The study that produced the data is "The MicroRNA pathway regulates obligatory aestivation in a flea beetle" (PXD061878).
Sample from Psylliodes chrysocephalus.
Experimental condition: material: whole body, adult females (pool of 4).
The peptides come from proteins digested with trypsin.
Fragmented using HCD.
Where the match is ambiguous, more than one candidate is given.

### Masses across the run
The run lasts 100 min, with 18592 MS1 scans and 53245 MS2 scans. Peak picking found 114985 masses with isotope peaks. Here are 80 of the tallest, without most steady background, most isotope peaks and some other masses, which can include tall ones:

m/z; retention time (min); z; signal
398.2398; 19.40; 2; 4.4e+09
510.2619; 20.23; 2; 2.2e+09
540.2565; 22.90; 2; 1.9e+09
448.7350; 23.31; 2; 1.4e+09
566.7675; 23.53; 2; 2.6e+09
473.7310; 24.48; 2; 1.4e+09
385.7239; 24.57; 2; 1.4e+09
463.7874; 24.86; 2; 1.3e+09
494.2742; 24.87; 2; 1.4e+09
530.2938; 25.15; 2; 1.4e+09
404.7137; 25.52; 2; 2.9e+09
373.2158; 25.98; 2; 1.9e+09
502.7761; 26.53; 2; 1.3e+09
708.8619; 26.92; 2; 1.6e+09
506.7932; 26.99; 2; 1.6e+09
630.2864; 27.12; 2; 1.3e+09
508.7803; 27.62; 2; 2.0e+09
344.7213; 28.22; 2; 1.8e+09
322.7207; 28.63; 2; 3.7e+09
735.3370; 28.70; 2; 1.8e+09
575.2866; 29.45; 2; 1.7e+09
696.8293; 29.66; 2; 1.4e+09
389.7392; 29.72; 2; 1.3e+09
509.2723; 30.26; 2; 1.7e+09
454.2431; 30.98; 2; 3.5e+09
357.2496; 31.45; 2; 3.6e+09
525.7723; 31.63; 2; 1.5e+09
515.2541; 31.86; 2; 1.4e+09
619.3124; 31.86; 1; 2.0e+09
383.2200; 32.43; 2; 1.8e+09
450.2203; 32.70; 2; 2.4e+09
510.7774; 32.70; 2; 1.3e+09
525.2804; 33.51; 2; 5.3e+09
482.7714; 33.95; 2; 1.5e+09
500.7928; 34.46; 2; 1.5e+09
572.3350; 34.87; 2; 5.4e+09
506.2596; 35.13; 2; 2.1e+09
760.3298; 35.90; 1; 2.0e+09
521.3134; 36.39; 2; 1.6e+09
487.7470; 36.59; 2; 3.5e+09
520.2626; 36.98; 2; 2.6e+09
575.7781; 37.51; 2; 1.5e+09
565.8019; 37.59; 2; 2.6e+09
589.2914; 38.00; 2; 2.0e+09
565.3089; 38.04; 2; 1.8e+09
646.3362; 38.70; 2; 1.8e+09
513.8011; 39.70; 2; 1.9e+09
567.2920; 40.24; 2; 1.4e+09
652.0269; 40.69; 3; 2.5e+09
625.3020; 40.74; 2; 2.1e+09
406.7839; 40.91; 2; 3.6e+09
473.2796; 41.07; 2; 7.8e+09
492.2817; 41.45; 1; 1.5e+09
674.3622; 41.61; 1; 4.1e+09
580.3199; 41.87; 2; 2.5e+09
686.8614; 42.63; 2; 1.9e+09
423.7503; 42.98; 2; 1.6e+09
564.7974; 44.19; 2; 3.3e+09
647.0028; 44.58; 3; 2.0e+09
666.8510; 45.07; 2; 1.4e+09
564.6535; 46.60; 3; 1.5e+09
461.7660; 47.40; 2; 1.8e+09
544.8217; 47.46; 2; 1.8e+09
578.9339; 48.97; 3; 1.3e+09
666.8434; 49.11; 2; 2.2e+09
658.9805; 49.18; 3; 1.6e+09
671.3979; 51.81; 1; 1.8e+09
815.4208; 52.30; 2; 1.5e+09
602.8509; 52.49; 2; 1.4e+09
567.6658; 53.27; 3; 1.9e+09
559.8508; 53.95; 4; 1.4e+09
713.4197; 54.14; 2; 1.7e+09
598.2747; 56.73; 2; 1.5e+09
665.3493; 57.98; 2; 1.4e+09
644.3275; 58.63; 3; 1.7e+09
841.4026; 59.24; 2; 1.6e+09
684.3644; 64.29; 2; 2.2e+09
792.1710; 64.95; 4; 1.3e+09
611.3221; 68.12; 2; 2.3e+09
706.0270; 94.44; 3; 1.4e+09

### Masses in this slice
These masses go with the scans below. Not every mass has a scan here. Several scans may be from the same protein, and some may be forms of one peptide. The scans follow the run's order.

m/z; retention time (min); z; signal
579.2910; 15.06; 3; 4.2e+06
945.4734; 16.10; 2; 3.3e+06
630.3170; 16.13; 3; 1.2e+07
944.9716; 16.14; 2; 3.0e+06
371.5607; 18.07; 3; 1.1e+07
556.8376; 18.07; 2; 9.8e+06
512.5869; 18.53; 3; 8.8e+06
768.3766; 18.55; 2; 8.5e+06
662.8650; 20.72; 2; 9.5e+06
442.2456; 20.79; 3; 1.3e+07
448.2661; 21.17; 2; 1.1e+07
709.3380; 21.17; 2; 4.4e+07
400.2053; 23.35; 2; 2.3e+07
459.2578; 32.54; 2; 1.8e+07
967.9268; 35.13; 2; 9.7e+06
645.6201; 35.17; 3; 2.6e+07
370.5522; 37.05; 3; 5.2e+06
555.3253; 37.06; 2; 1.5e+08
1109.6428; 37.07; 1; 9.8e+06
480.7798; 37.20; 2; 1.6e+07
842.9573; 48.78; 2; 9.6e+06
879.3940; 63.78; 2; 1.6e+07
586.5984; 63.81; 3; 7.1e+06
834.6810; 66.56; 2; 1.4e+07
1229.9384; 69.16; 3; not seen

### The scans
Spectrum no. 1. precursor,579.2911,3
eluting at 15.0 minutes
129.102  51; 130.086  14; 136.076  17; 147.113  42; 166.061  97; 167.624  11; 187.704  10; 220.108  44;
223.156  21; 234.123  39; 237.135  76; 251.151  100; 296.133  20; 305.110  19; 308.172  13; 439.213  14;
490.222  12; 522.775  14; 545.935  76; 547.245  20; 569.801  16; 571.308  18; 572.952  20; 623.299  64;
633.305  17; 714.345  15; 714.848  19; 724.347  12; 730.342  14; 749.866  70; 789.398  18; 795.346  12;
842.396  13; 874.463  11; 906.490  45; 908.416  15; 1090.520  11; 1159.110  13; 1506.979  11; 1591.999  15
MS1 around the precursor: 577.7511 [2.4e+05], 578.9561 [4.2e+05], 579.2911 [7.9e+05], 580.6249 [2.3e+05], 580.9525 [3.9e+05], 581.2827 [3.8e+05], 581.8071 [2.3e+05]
Peak annotations: {"y1": 147.113, "y3": 439.213, "y5": 623.299, "y6": 724.347, "y9": 1090.520, "y12²⁺": 714.345, "y13²⁺": 749.866, "y14³⁺": 545.935, "b2": 237.135, "b3": 308.172, "b8": 874.463, "y1-H2O": 129.102, "y1-NH3": 130.086, "precursor-H2O³⁺": 572.952, "int. HAS": 296.133, "immonium Y": 136.076, "y12²⁺ 13C": 714.848}
Peptide call: VHASHITQHTPSYEK with an M+1 precursor
Conf.: secure
Not ruled out: none in contention

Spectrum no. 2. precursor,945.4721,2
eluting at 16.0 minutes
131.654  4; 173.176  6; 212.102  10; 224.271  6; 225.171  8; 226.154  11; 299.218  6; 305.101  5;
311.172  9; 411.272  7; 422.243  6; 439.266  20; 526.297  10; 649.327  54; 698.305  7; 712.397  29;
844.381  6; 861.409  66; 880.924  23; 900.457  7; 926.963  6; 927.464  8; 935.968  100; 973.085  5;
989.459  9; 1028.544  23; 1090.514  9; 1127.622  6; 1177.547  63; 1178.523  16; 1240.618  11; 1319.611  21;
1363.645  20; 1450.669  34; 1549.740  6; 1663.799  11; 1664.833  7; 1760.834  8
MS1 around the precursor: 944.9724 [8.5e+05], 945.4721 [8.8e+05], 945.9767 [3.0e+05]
Peak annotations: {"y7": 649.327, "y9": 861.409, "y10": 989.459, "y11": 1090.514, "y12": 1177.547, "y14": 1363.645, "y15": 1450.669, "y16": 1549.740, "y17": 1663.799, "y18": 1760.834, "y18²⁺": 880.924, "b2": 226.154, "b4": 439.266, "b5": 526.297, "b7": 712.397, "b10": 1028.544, "b12": 1240.618, "y9-NH3": 844.381, "b4-NH3": 422.243, "a4": 411.272, "precursor-H2O²⁺": 935.968, "int. PN": 212.102, "int. PNV": 311.172}
Peptide call: KPNVSSVSTQPDTGATSGR with an M+1 precursor
Conf.: secure
Not ruled out: none in contention

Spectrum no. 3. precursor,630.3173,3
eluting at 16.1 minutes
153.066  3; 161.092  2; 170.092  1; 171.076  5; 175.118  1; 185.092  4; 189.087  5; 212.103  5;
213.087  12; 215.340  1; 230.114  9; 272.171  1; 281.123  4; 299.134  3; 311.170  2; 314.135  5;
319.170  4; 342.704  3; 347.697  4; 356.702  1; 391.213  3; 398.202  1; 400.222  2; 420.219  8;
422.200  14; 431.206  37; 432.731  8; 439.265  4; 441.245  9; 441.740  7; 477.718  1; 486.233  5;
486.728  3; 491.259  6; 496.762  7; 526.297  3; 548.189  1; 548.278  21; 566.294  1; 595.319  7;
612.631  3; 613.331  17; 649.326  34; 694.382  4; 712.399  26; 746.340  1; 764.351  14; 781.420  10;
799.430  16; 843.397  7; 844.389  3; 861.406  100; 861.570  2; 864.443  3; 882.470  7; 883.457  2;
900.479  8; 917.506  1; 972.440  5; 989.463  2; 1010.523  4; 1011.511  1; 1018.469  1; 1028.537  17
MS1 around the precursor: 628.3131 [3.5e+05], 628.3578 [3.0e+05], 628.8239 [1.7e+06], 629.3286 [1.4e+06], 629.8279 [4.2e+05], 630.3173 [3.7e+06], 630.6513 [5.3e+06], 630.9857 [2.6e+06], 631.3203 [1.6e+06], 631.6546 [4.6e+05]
Peak annotations: {"y1": 175.118, "y3": 319.170, "y4": 420.219, "y5": 491.259, "y6": 548.278, "y7": 649.326, "y8": 764.351, "y9": 861.406, "y9²⁺": 431.206, "y10": 989.463, "b4": 439.265, "b5": 526.297, "b6": 613.331, "b7": 712.399, "b7²⁺": 356.702, "b8": 799.430, "b8²⁺": 400.222, "b9": 900.479, "b10": 1028.537, "y8-H2O": 746.340, "y9-H2O": 843.397, "y9-H2O²⁺": 422.200, "y10-NH3": 972.440, "y10-H2O²⁺": 486.233, "b6-H2O": 595.319, "b7-H2O": 694.382, "b7-H2O²⁺": 347.697, "b8-H2O": 781.420, "b8-H2O²⁺": 391.213, "b9-H2O": 882.470, "b9-NH3": 883.457, "b9-H2O²⁺": 441.740, "b10-H2O": 1010.523, "b10-NH3": 1011.511, "int. ST-CO": 161.092, "int. ST-H2O": 171.076, "int. PD-CO": 185.092, "int. ST": 189.087, "int. PN": 212.103, "int. PD": 213.087, "int. TQ": 230.114, "int. PNV": 311.170, "int. PDT": 314.135, "int. PNVS": 398.202}
Peptide call: KPNVSSVSTQPDTGATSGR
Conf.: secure
Not ruled out: none in contention

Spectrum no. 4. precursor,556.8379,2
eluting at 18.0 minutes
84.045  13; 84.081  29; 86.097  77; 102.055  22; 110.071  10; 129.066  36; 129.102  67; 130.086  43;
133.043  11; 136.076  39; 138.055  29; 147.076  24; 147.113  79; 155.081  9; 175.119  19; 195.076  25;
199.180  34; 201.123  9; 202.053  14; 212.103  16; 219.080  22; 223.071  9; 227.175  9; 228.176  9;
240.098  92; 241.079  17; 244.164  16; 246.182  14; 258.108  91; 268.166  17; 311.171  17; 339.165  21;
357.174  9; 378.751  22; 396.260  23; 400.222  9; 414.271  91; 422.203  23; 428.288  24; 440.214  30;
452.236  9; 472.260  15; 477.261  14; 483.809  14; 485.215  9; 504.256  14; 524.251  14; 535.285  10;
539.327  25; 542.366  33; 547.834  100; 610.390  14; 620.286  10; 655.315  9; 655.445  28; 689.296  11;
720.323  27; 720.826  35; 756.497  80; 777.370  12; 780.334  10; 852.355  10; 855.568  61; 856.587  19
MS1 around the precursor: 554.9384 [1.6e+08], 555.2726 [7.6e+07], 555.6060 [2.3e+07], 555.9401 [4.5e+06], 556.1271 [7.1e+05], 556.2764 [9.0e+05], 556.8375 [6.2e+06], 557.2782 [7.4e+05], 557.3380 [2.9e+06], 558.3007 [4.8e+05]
Peak annotations: {"y1": 147.113, "y2": 246.182, "y4": 414.271, "y5": 542.366, "y6": 655.445, "y7": 756.497, "y7²⁺": 378.751, "y8": 855.568, "y8²⁺": 428.288, "b2": 258.108, "b3": 357.174, "y1-H2O": 129.102, "y1-NH3": 130.086, "y4-H2O": 396.260, "y9-NH3²⁺": 483.809, "b2-H2O": 240.098, "b2-NH3": 241.079, "b3-H2O": 339.165, "b4-H2O": 440.214, "a1": 102.055, "precursor-H2O²⁺": 547.834, "int. VT": 201.123, "int. PAV": 268.166, "immonium E-H2O": 84.045, "immonium K-NH3": 84.081, "immonium L/I": 86.097}
Peptide call: EQVTLKPAVK
Conf.: secure
Not ruled out: none in contention

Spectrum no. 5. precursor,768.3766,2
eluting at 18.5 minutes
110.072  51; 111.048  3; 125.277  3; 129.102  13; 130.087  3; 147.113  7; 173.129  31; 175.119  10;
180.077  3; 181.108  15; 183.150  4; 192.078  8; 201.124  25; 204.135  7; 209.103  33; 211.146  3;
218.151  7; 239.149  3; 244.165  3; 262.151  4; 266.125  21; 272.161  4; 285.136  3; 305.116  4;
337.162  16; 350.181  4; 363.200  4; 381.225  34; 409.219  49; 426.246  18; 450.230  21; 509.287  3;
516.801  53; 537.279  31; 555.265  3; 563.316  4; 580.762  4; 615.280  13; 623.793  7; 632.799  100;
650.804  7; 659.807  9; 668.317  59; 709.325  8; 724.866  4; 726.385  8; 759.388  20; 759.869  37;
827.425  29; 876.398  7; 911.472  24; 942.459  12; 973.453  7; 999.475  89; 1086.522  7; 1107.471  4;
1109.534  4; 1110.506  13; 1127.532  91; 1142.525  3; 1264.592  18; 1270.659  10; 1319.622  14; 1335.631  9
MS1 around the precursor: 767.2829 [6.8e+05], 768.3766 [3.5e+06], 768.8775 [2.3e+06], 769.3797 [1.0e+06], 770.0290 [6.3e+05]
Peak annotations: {"y1": 175.119, "y2": 262.151, "y3": 363.200, "y4": 450.230, "y5": 563.316, "y6": 726.385, "y7": 827.425, "y8": 942.459, "y9": 999.475, "y10": 1127.532, "y11": 1264.592, "y11²⁺": 632.799, "y12": 1335.631, "y12²⁺": 668.317, "y13²⁺": 724.866, "b2": 201.124, "b3": 272.161, "b4": 409.219, "b5": 537.279, "b7": 709.325, "b10": 1086.522, "y10-H2O": 1109.534, "y10-NH3": 1110.506, "y10-H2O²⁺": 555.265, "y11-H2O²⁺": 623.793, "y12-NH3²⁺": 659.807, "a2": 173.129, "a3": 244.165, "a4": 381.225, "a5": 509.287, "precursor-NH3²⁺": 759.869, "int. AH-CO": 181.108, "int. AH": 209.103, "int. HQ": 266.125, "int. AHQ": 337.162, "immonium H": 110.072}
Peptide call: SIAHQGDTYISTSR
Conf.: secure
Not ruled out: none in contention

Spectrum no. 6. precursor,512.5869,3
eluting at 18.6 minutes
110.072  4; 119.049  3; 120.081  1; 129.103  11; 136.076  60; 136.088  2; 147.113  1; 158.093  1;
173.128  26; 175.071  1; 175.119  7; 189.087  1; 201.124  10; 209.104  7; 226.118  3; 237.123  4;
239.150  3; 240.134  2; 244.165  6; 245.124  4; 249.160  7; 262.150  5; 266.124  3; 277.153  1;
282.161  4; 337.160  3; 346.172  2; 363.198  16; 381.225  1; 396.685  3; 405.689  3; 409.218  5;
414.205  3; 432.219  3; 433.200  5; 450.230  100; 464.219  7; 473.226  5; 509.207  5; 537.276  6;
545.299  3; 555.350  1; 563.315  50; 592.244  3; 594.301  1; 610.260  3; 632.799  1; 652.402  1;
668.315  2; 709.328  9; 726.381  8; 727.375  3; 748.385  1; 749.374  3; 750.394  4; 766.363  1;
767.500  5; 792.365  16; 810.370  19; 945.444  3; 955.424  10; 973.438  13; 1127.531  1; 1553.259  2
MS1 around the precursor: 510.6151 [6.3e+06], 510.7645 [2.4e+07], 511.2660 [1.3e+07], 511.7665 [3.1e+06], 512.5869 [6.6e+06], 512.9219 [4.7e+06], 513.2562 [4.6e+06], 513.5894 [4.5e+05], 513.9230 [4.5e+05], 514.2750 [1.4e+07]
Same neutral mass as scan 5, at another charge and at about the same time. Shared peaks include scan 5's y2, y3, y4, y5, y6, y10, y11²⁺ and y12²⁺.
Peak annotations: {"y1": 175.119, "y2": 262.150, "y3": 363.198, "y4": 450.230, "y5": 563.315, "y5²⁺": 282.161, "y6": 726.381, "y10": 1127.531, "y11²⁺": 632.799, "y12²⁺": 668.315, "b2": 201.124, "b4": 409.218, "b5": 537.276, "b6": 594.301, "b7": 709.328, "b8": 810.370, "b8²⁺": 405.689, "b9": 973.438, "y1-NH3": 158.093, "y2-NH3": 245.124, "y3-NH3": 346.172, "y4-H2O": 432.219, "y4-NH3": 433.200, "y5-H2O": 545.299, "b8-H2O": 792.365, "b8-H2O²⁺": 396.685, "b9-H2O": 955.424, "a2": 173.128, "a3": 244.165, "a4": 381.225, "a9": 945.444, "int. ST": 189.087, "int. AH": 209.104, "int. YI-CO": 249.160, "int. HQ": 266.124, "int. YI": 277.153, "int. AHQ": 337.160, "immonium H": 110.072, "immonium Y": 136.076}
Peptide call: SIAHQGDTYISTSR
Conf.: secure
Not ruled out: none in contention

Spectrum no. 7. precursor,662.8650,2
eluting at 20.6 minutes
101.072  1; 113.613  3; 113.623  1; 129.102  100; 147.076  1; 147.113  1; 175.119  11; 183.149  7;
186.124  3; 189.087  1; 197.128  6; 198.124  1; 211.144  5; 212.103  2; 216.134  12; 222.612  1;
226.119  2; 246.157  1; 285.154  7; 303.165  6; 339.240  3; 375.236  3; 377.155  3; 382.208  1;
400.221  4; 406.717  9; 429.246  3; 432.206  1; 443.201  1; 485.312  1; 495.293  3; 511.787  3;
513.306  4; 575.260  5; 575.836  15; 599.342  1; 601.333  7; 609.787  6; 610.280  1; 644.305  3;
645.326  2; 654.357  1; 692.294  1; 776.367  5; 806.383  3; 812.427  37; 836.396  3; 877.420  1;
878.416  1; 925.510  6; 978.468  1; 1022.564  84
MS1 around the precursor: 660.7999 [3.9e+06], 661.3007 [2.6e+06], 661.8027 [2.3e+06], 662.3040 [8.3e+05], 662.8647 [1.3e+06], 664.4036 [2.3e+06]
Peak annotations: {"y1": 175.119, "y3": 375.236, "y5": 601.333, "y7": 812.427, "y7²⁺": 406.717, "y8": 925.510, "y9": 1022.564, "y9²⁺": 511.787, "y10²⁺": 575.836, "b3": 303.165, "b4": 400.221, "b5": 513.306, "b3-H2O": 285.154, "b4-H2O": 382.208, "b5-H2O": 495.293, "a2": 147.076, "a5": 485.312, "precursor-NH3²⁺": 654.357, "int. PL-CO": 183.149, "int. SK-H2O": 198.124, "int. PL": 211.144, "int. PN": 212.103, "int. SK": 216.134, "int. KPL": 339.240}
Peptide call: SSKPLPNPESIR
Conf.: secure
Not ruled out: none in contention

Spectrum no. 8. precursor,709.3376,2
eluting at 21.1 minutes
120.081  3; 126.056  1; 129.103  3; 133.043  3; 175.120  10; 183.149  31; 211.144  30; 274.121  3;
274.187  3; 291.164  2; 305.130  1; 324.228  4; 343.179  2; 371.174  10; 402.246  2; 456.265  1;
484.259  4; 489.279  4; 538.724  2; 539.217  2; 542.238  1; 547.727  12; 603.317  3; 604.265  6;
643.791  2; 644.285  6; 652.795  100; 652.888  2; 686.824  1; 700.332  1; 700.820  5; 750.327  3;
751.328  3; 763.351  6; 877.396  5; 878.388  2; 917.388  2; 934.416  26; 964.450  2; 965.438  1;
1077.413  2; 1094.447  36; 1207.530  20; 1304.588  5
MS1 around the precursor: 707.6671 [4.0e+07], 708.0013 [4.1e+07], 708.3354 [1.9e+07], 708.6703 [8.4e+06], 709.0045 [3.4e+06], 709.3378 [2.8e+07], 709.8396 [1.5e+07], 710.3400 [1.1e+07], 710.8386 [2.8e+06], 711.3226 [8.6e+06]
Peak annotations: {"y1": 175.120, "y2": 274.187, "y3": 402.246, "y4": 489.279, "y5": 603.317, "y6": 763.351, "y7": 877.396, "y8": 934.416, "y9": 1094.447, "y9²⁺": 547.727, "y10": 1207.530, "y10²⁺": 604.265, "y11": 1304.588, "y11²⁺": 652.795, "b2": 211.144, "b3": 324.228, "b4": 484.259, "y8-NH3": 917.388, "y9-NH3": 1077.413, "y9-H2O²⁺": 538.724, "y9-NH3²⁺": 539.217, "y11-H2O²⁺": 643.791, "y11-NH3²⁺": 644.285, "a2": 183.149, "a4": 456.265, "precursor-H2O²⁺": 700.332, "precursor-NH3²⁺": 700.820, "int. LC[Carbamidomethyl]": 274.121, "int. PLC[Carbamidomethyl]": 371.174, "int. PLC[Carbamidomethyl]GN": 542.238, "immonium C(cam)": 133.043}
Peptide call: IPLC[Carbamidomethyl]GNC[Carbamidomethyl]NSQVR
Conf.: secure
Not ruled out: none in contention

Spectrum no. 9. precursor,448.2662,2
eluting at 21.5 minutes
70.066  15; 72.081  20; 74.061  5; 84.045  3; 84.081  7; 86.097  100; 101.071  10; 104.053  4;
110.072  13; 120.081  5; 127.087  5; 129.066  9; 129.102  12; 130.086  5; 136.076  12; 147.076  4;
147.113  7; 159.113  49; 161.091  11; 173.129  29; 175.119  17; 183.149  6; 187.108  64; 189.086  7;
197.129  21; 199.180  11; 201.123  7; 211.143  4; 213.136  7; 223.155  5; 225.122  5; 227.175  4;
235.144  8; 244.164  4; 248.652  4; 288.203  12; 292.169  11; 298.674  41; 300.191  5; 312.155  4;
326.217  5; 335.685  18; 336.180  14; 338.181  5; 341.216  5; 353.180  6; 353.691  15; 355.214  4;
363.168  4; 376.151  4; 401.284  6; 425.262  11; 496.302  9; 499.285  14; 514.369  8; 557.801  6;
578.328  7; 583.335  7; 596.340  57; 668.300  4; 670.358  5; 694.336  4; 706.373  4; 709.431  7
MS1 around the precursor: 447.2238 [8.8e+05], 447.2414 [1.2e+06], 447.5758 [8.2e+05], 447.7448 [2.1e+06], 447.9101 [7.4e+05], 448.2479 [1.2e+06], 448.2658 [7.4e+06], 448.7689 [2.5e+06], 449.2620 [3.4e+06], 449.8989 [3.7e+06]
Peak annotations: {"y1": 147.113, "y2": 244.164, "y5": 499.285, "y6": 596.340, "y6²⁺": 298.674, "y7": 709.431, "y7²⁺": 355.214, "b2": 187.108, "b3": 300.191, "y1-H2O": 129.102, "y1-NH3": 130.086, "y6-H2O": 578.328, "a2": 159.113, "int. IP-CO": 183.149, "int. IP": 211.143, "int. PPGT": 353.180, "immonium P": 70.066, "immonium V": 72.081, "immonium T": 74.061, "immonium K-NH3": 84.081, "immonium L/I": 86.097}
Peptide call: SVIPPGTPK
Conf.: probable
Not ruled out: none in contention

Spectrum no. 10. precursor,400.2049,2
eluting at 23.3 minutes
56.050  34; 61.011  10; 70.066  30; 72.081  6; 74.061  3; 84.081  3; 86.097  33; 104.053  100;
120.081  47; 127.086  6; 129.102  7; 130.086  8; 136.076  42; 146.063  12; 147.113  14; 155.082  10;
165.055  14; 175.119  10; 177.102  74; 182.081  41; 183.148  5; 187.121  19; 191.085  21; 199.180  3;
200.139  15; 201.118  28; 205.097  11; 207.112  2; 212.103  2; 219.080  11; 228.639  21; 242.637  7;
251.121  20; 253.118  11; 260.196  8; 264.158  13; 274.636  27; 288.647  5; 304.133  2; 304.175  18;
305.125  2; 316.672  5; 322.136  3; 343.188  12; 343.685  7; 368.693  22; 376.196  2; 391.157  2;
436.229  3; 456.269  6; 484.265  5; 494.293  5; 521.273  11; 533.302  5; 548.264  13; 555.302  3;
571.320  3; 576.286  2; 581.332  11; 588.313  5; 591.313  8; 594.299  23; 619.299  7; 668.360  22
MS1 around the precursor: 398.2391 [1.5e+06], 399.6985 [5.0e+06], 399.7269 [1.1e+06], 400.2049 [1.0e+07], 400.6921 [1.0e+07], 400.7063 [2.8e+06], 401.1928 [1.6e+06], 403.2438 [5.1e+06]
Peak annotations: {"y1": 147.113, "y2": 260.196, "y4": 494.293, "y5": 581.332, "y6": 668.360, "b2": 219.080, "y1-H2O": 129.102, "y1-NH3": 130.086, "a2": 191.085, "immonium K-NH3": 84.081, "immonium L/I": 86.097, "immonium M": 104.053, "immonium F": 120.081}
Peptide call: MSSSFLK
Conf.: secure
Not ruled out: none in contention

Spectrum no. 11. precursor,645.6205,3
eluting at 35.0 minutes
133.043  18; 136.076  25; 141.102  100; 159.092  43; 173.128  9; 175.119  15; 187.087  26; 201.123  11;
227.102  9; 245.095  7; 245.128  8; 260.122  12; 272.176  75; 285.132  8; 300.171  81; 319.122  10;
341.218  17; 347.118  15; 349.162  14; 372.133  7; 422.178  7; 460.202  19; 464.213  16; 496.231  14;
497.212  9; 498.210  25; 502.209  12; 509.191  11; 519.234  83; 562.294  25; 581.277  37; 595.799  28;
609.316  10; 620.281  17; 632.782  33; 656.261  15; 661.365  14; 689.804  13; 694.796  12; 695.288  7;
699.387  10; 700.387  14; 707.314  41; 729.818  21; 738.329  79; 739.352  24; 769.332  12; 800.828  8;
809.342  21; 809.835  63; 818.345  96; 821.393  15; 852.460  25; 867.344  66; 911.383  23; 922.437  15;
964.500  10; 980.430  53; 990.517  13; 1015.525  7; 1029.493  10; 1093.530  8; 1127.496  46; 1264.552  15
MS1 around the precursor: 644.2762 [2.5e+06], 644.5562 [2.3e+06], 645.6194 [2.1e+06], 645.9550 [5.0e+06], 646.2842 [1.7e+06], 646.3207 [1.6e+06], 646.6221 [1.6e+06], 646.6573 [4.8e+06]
Peak annotations: {"y1": 175.119, "y3": 422.178, "y4": 519.234, "y4²⁺": 260.122, "y5": 620.281, "y6": 707.314, "y7": 867.344, "y8": 980.430, "y9": 1127.496, "y10": 1264.552, "y10²⁺": 632.782, "y11²⁺": 689.804, "y12²⁺": 738.329, "y13²⁺": 818.345, "y14²⁺": 911.383, "b2": 300.171, "b3": 460.202, "y4-NH3": 502.209, "y12-NH3²⁺": 729.818, "y13-H2O²⁺": 809.342, "y13-NH3²⁺": 809.835, "a2": 272.176, "int. HF": 285.132, "int. WC[Carbamidomethyl]-CO": 319.122, "int. WC[Carbamidomethyl]": 347.118, "int. PNH": 349.162, "int. C[Carbamidomethyl]PN": 372.133, "int. PNHF": 496.231, "int. C[Carbamidomethyl]PNH": 509.191, "int. PNHFI": 609.316, "immonium C(cam)": 133.043, "immonium W": 159.092}
Peptide call: IWC[Carbamidomethyl]PNHFIC[Carbamidomethyl]STPSC[Carbamidomethyl]R
Conf.: secure
Not ruled out: none in contention
Likely co-fragmented peptide: VRPDDVGLYTC[Carbamidomethyl]VAQTSR/3 at m/z 646.32, with y5 562.294, y6 661.365, y7 821.393, b8 852.460, y8 922.437, b9 1015.525

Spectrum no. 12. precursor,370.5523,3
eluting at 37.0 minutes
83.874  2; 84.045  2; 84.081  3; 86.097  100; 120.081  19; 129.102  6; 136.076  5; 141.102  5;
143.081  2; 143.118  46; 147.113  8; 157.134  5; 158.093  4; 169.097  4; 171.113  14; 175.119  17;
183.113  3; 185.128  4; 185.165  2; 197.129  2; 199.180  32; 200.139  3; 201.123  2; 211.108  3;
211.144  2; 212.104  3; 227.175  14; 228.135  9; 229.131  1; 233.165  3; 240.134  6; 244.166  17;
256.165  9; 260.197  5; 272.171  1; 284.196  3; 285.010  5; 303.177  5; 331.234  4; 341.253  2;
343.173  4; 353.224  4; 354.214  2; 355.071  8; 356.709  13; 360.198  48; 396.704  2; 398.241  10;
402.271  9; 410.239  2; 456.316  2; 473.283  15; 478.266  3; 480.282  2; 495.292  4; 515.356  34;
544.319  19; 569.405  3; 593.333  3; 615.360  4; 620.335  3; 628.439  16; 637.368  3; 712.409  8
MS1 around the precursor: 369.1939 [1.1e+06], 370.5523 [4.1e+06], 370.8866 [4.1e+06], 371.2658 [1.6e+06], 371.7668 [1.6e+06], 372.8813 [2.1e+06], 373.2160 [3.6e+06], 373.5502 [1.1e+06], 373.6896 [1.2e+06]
Peak annotations: {"y1": 175.119, "y3": 303.177, "y4": 360.198, "y5": 473.283, "y6": 544.319, "y7": 615.360, "y8": 712.409, "y8²⁺": 356.709, "b2": 171.113, "b3": 284.196, "b4": 398.241, "b5": 495.292, "b7": 637.368, "y1-NH3": 158.093, "y2-NH3": 229.131, "y4-NH3": 343.173, "b5-NH3": 478.266, "b7-NH3": 620.335, "a2": 143.118, "int. PA-CO": 141.102, "int. AA": 143.081, "int. AI-CO": 157.134, "int. PA": 169.097, "int. AI": 185.128, "int. IL-CO": 199.180, "int. LN-CO": 200.139, "int. NP": 212.104, "int. IL": 227.175, "int. LN": 228.135, "int. PAA": 240.134, "int. AAI": 256.165, "int. PAAIG": 410.239, "immonium L/I": 86.097}
Peptide call: GILNPAAIGGAR
Conf.: secure
Not ruled out: none in contention

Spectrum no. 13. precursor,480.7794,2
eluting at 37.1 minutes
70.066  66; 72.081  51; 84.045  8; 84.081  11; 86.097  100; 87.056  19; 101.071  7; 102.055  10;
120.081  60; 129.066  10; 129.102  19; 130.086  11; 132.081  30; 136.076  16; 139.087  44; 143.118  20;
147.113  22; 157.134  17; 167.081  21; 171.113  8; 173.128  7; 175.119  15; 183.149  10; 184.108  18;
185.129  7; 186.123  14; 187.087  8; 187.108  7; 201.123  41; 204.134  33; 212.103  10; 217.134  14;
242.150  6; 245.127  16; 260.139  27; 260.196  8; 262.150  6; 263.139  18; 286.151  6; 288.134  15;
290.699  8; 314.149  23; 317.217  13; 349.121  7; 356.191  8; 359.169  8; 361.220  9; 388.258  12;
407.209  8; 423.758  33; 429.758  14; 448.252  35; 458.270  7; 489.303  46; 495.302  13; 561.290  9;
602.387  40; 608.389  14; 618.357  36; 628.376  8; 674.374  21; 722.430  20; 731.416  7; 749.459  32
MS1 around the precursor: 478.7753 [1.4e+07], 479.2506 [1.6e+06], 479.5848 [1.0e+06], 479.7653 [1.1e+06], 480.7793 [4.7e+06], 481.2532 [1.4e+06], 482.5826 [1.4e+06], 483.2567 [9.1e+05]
Peak annotations: {"y1": 147.113, "y2": 204.134, "y3": 317.217, "y4": 388.258, "y5": 489.303, "y6": 602.387, "y7": 749.459, "y8²⁺": 423.758, "b2": 212.103, "b3": 359.169, "y1-H2O": 129.102, "y1-NH3": 130.086, "y2-H2O": 186.123, "y2-NH3": 187.108, "a1": 87.056, "a2": 184.108, "int. LG-CO": 143.118, "int. AL-CO": 157.134, "int. LG": 171.113, "int. AL": 185.129, "int. PF-CO": 217.134, "int. ALG": 242.150, "int. PF": 245.127, "immonium P": 70.066, "immonium K-NH3": 84.081, "immonium L/I": 86.097, "immonium F": 120.081}
Peptide call: [Carbamidomethyl]-GPFITALGK
Conf.: probable
Not ruled out: none in contention

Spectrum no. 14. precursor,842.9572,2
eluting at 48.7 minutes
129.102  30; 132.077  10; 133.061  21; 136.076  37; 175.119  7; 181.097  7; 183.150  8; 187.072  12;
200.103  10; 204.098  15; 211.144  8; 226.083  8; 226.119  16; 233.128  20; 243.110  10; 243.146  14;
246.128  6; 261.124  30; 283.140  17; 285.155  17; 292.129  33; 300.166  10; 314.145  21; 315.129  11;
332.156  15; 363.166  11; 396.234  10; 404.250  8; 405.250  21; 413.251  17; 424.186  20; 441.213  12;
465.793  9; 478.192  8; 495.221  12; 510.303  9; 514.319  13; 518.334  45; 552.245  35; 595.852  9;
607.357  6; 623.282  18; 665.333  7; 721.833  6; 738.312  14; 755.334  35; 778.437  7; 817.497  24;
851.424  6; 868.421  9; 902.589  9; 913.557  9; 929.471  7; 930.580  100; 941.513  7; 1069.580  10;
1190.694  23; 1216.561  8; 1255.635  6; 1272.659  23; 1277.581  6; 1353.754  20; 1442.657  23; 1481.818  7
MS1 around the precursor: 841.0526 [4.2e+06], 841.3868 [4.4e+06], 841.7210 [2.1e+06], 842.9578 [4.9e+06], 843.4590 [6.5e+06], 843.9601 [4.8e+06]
Peak annotations: {"y1": 133.061, "y2": 204.098, "y3": 332.156, "y4": 495.221, "y6": 755.334, "y7": 868.421, "y11": 1272.659, "b3": 285.155, "b4": 413.251, "b5": 510.303, "b6": 607.357, "b8": 817.497, "b9": 930.580, "b9²⁺": 465.793, "b10²⁺": 514.319, "b11": 1190.694, "b11²⁺": 595.852, "b12": 1353.754, "b13": 1481.818, "y2-NH3": 187.072, "y3-H2O": 314.145, "y3-NH3": 315.129, "y4-NH3": 478.192, "y6-NH3": 738.312, "y11-NH3": 1255.635, "b9-NH3": 913.557, "a9": 902.589, "int. PI-CO": 183.150, "int. QA": 200.103, "int. PI": 211.144, "int. PY-CO": 233.128, "int. NK": 243.146, "int. PY": 261.124, "int. YQ": 292.129, "int. GNK": 300.166, "int. YQA": 363.166, "int. PPPI": 405.250, "int. PYY": 424.186, "int. PPPIL": 518.334, "int. PYYQ": 552.245, "int. PYYQA": 623.282, "immonium Y": 136.076}
Peptide call: IGNKPPPILPYYQAN
Conf.: secure
Not ruled out: none in contention

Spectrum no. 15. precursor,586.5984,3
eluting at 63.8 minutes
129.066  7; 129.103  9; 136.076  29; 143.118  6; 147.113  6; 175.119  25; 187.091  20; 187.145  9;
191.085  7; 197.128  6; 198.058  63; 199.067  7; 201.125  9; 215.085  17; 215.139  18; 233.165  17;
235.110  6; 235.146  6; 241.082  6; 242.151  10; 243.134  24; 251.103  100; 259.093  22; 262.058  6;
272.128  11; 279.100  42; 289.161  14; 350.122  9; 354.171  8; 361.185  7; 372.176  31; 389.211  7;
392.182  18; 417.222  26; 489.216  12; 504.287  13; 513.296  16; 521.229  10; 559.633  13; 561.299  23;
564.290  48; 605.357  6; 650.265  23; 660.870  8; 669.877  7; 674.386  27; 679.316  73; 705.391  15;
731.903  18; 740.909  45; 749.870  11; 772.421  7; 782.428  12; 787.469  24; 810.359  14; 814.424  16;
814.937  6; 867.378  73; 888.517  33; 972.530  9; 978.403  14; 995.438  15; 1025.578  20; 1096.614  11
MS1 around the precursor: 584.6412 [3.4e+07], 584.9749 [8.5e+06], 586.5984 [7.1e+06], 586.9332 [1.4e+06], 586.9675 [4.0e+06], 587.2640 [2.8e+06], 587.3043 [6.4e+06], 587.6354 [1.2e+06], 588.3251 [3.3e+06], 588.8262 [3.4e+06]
Peak annotations: {"y1": 175.119, "y2": 289.161, "y3": 417.222, "y4": 564.290, "y5": 679.316, "y6": 810.359, "y7": 867.378, "y8": 995.438, "b2": 279.100, "b3": 392.182, "b4": 521.229, "b5": 650.265, "y8-NH3": 978.403, "y8-H2O²⁺": 489.216, "a2": 251.103, "int. IE-CO": 215.139, "int. EE-H2O": 241.082, "int. IQ": 242.151, "int. IE": 243.134, "int. EE": 259.093, "int. IEE": 372.176, "immonium Y": 136.076}
Peptide call: DYIEEIQGMDFQNR
Conf.: secure
Not ruled out: none in contention
Likely co-fragmented peptide: MM[Oxidation]AAELAHTLLSLGER/3 at m/z 586.97, with b3 350.122, y3 361.185, y5 561.299, y6 674.386, y7 787.469, y8 888.517, y9 1025.578, y10 1096.614

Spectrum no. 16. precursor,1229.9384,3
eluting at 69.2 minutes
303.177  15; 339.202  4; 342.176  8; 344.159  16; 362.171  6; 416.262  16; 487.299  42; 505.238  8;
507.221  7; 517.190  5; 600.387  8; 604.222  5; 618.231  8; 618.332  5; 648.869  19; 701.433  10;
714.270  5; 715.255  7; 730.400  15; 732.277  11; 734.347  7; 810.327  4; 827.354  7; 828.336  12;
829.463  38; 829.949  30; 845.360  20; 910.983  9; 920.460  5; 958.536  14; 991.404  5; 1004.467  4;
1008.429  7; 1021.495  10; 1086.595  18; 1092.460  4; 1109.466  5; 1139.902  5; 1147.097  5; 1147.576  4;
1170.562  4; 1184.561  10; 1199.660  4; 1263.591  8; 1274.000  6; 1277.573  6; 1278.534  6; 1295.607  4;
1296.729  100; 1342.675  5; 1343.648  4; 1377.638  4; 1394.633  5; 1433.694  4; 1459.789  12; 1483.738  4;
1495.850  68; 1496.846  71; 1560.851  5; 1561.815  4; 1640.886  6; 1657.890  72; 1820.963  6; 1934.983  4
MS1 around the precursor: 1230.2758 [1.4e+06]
Peak annotations: {"y2": 303.177, "y3": 416.262, "y4": 487.299, "y5": 600.387, "y6": 701.433, "y8": 958.536, "y9": 1086.595, "y10": 1199.660, "y11": 1296.729, "y11²⁺": 648.869, "y12": 1459.789, "y12²⁺": 730.400, "y13": 1560.851, "y14": 1657.890, "y14²⁺": 829.463, "y15": 1820.963, "y15²⁺": 910.983, "y16": 1934.983, "b5": 517.190, "b6": 604.222, "b7": 732.277, "b8": 845.360, "b9": 1008.429, "b10": 1109.466, "b13": 1394.633, "y14-NH3": 1640.886, "b7-H2O": 714.270, "b7-NH3": 715.255, "b8-H2O": 827.354, "b8-NH3": 828.336, "b9-NH3": 991.404, "b10-NH3": 1092.460, "b12-H2O": 1277.573, "b12-NH3": 1278.534, "b13-NH3": 1377.638, "int. PIQ": 339.202, "int. TQN": 344.159, "int. YPT": 362.171, "int. TQNY": 507.221}
Peptide call: ASDENSQIYTSVVQTQNYPTYPIQEQTIALQR with an M+2 precursor
Conf.: probable
Not ruled out: none in contention

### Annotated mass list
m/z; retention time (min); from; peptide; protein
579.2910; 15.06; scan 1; VHASHITQHTPSYEK with an M+1 precursor; PDZ and LIM domain protein Zasp (A0A9P0CZ39)
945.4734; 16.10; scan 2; KPNVSSVSTQPDTGATSGR with an M+1 precursor; PDZ and LIM domain protein Zasp (A0A9P0CZ39)
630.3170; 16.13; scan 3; KPNVSSVSTQPDTGATSGR; PDZ and LIM domain protein Zasp (A0A9P0CZ39)
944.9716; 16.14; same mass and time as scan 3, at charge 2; KPNVSSVSTQPDTGATSGR; PDZ and LIM domain protein Zasp (A0A9P0CZ39)
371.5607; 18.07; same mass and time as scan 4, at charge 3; EQVTLKPAVK; PDZ and LIM domain protein Zasp (A0A9P0CZ39)
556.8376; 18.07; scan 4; EQVTLKPAVK; PDZ and LIM domain protein Zasp (A0A9P0CZ39)
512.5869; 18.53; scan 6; SIAHQGDTYISTSR; PDZ and LIM domain protein Zasp (A0A9P0CZ39)
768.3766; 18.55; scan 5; SIAHQGDTYISTSR; PDZ and LIM domain protein Zasp (A0A9P0CZ39)
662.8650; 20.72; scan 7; SSKPLPNPESIR; PDZ and LIM domain protein Zasp (A0A9P0CZ39)
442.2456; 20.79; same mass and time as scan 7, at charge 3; SSKPLPNPESIR; PDZ and LIM domain protein Zasp (A0A9P0CZ39)
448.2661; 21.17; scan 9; SVIPPGTPK; PDZ and LIM domain protein Zasp (A0A9P0CZ39)
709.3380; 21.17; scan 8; IPLC[Carbamidomethyl]GNC[Carbamidomethyl]NSQVR; PDZ and LIM domain protein Zasp (A0A9P0CZ39)
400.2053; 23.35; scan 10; MSSSFLK; PDZ and LIM domain protein Zasp (A0A9P0CZ39)
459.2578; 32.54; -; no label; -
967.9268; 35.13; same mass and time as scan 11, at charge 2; IWC[Carbamidomethyl]PNHFIC[Carbamidomethyl]STPSC[Carbamidomethyl]R; PDZ and LIM domain protein Zasp (A0A9P0CZ39)
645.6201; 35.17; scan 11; IWC[Carbamidomethyl]PNHFIC[Carbamidomethyl]STPSC[Carbamidomethyl]R; PDZ and LIM domain protein Zasp (A0A9P0CZ39)
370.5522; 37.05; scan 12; GILNPAAIGGAR; PDZ and LIM domain protein Zasp (A0A9P0CZ39)
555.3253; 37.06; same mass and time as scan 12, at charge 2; GILNPAAIGGAR; PDZ and LIM domain protein Zasp (A0A9P0CZ39)
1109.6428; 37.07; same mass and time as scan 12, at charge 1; GILNPAAIGGAR; PDZ and LIM domain protein Zasp (A0A9P0CZ39)
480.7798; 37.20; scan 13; [Carbamidomethyl]-GPFITALGK; PDZ and LIM domain protein Zasp (A0A9P0CZ39)
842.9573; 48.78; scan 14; IGNKPPPILPYYQAN; PDZ and LIM domain protein Zasp (A0A9P0CZ39)
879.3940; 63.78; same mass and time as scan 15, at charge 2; DYIEEIQGMDFQNR; PDZ and LIM domain protein Zasp (A0A9P0CZ39)
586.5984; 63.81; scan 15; DYIEEIQGMDFQNR; PDZ and LIM domain protein Zasp (A0A9P0CZ39)
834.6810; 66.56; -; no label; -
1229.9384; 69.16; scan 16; ASDENSQIYTSVVQTQNYPTYPIQEQTIALQR with an M+2 precursor; PDZ and LIM domain protein Zasp (A0A9P0CZ39)

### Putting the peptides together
- Scans 1, 2, 3, 4, 5, 6, 7, 8, 9, 10, 11, 12, 13, 14, 15 and 16: 14 peptides of PDZ and LIM domain protein Zasp (PSYICH_LOCUS8488, A0A9P0CZ39). These scans cover residues 871-880, 939-953, 994-1008, 1065-1076, 1096-1141, 1153-1166, 1253-1259, 1315-1342 and 1356-1403 of its 1545 residues.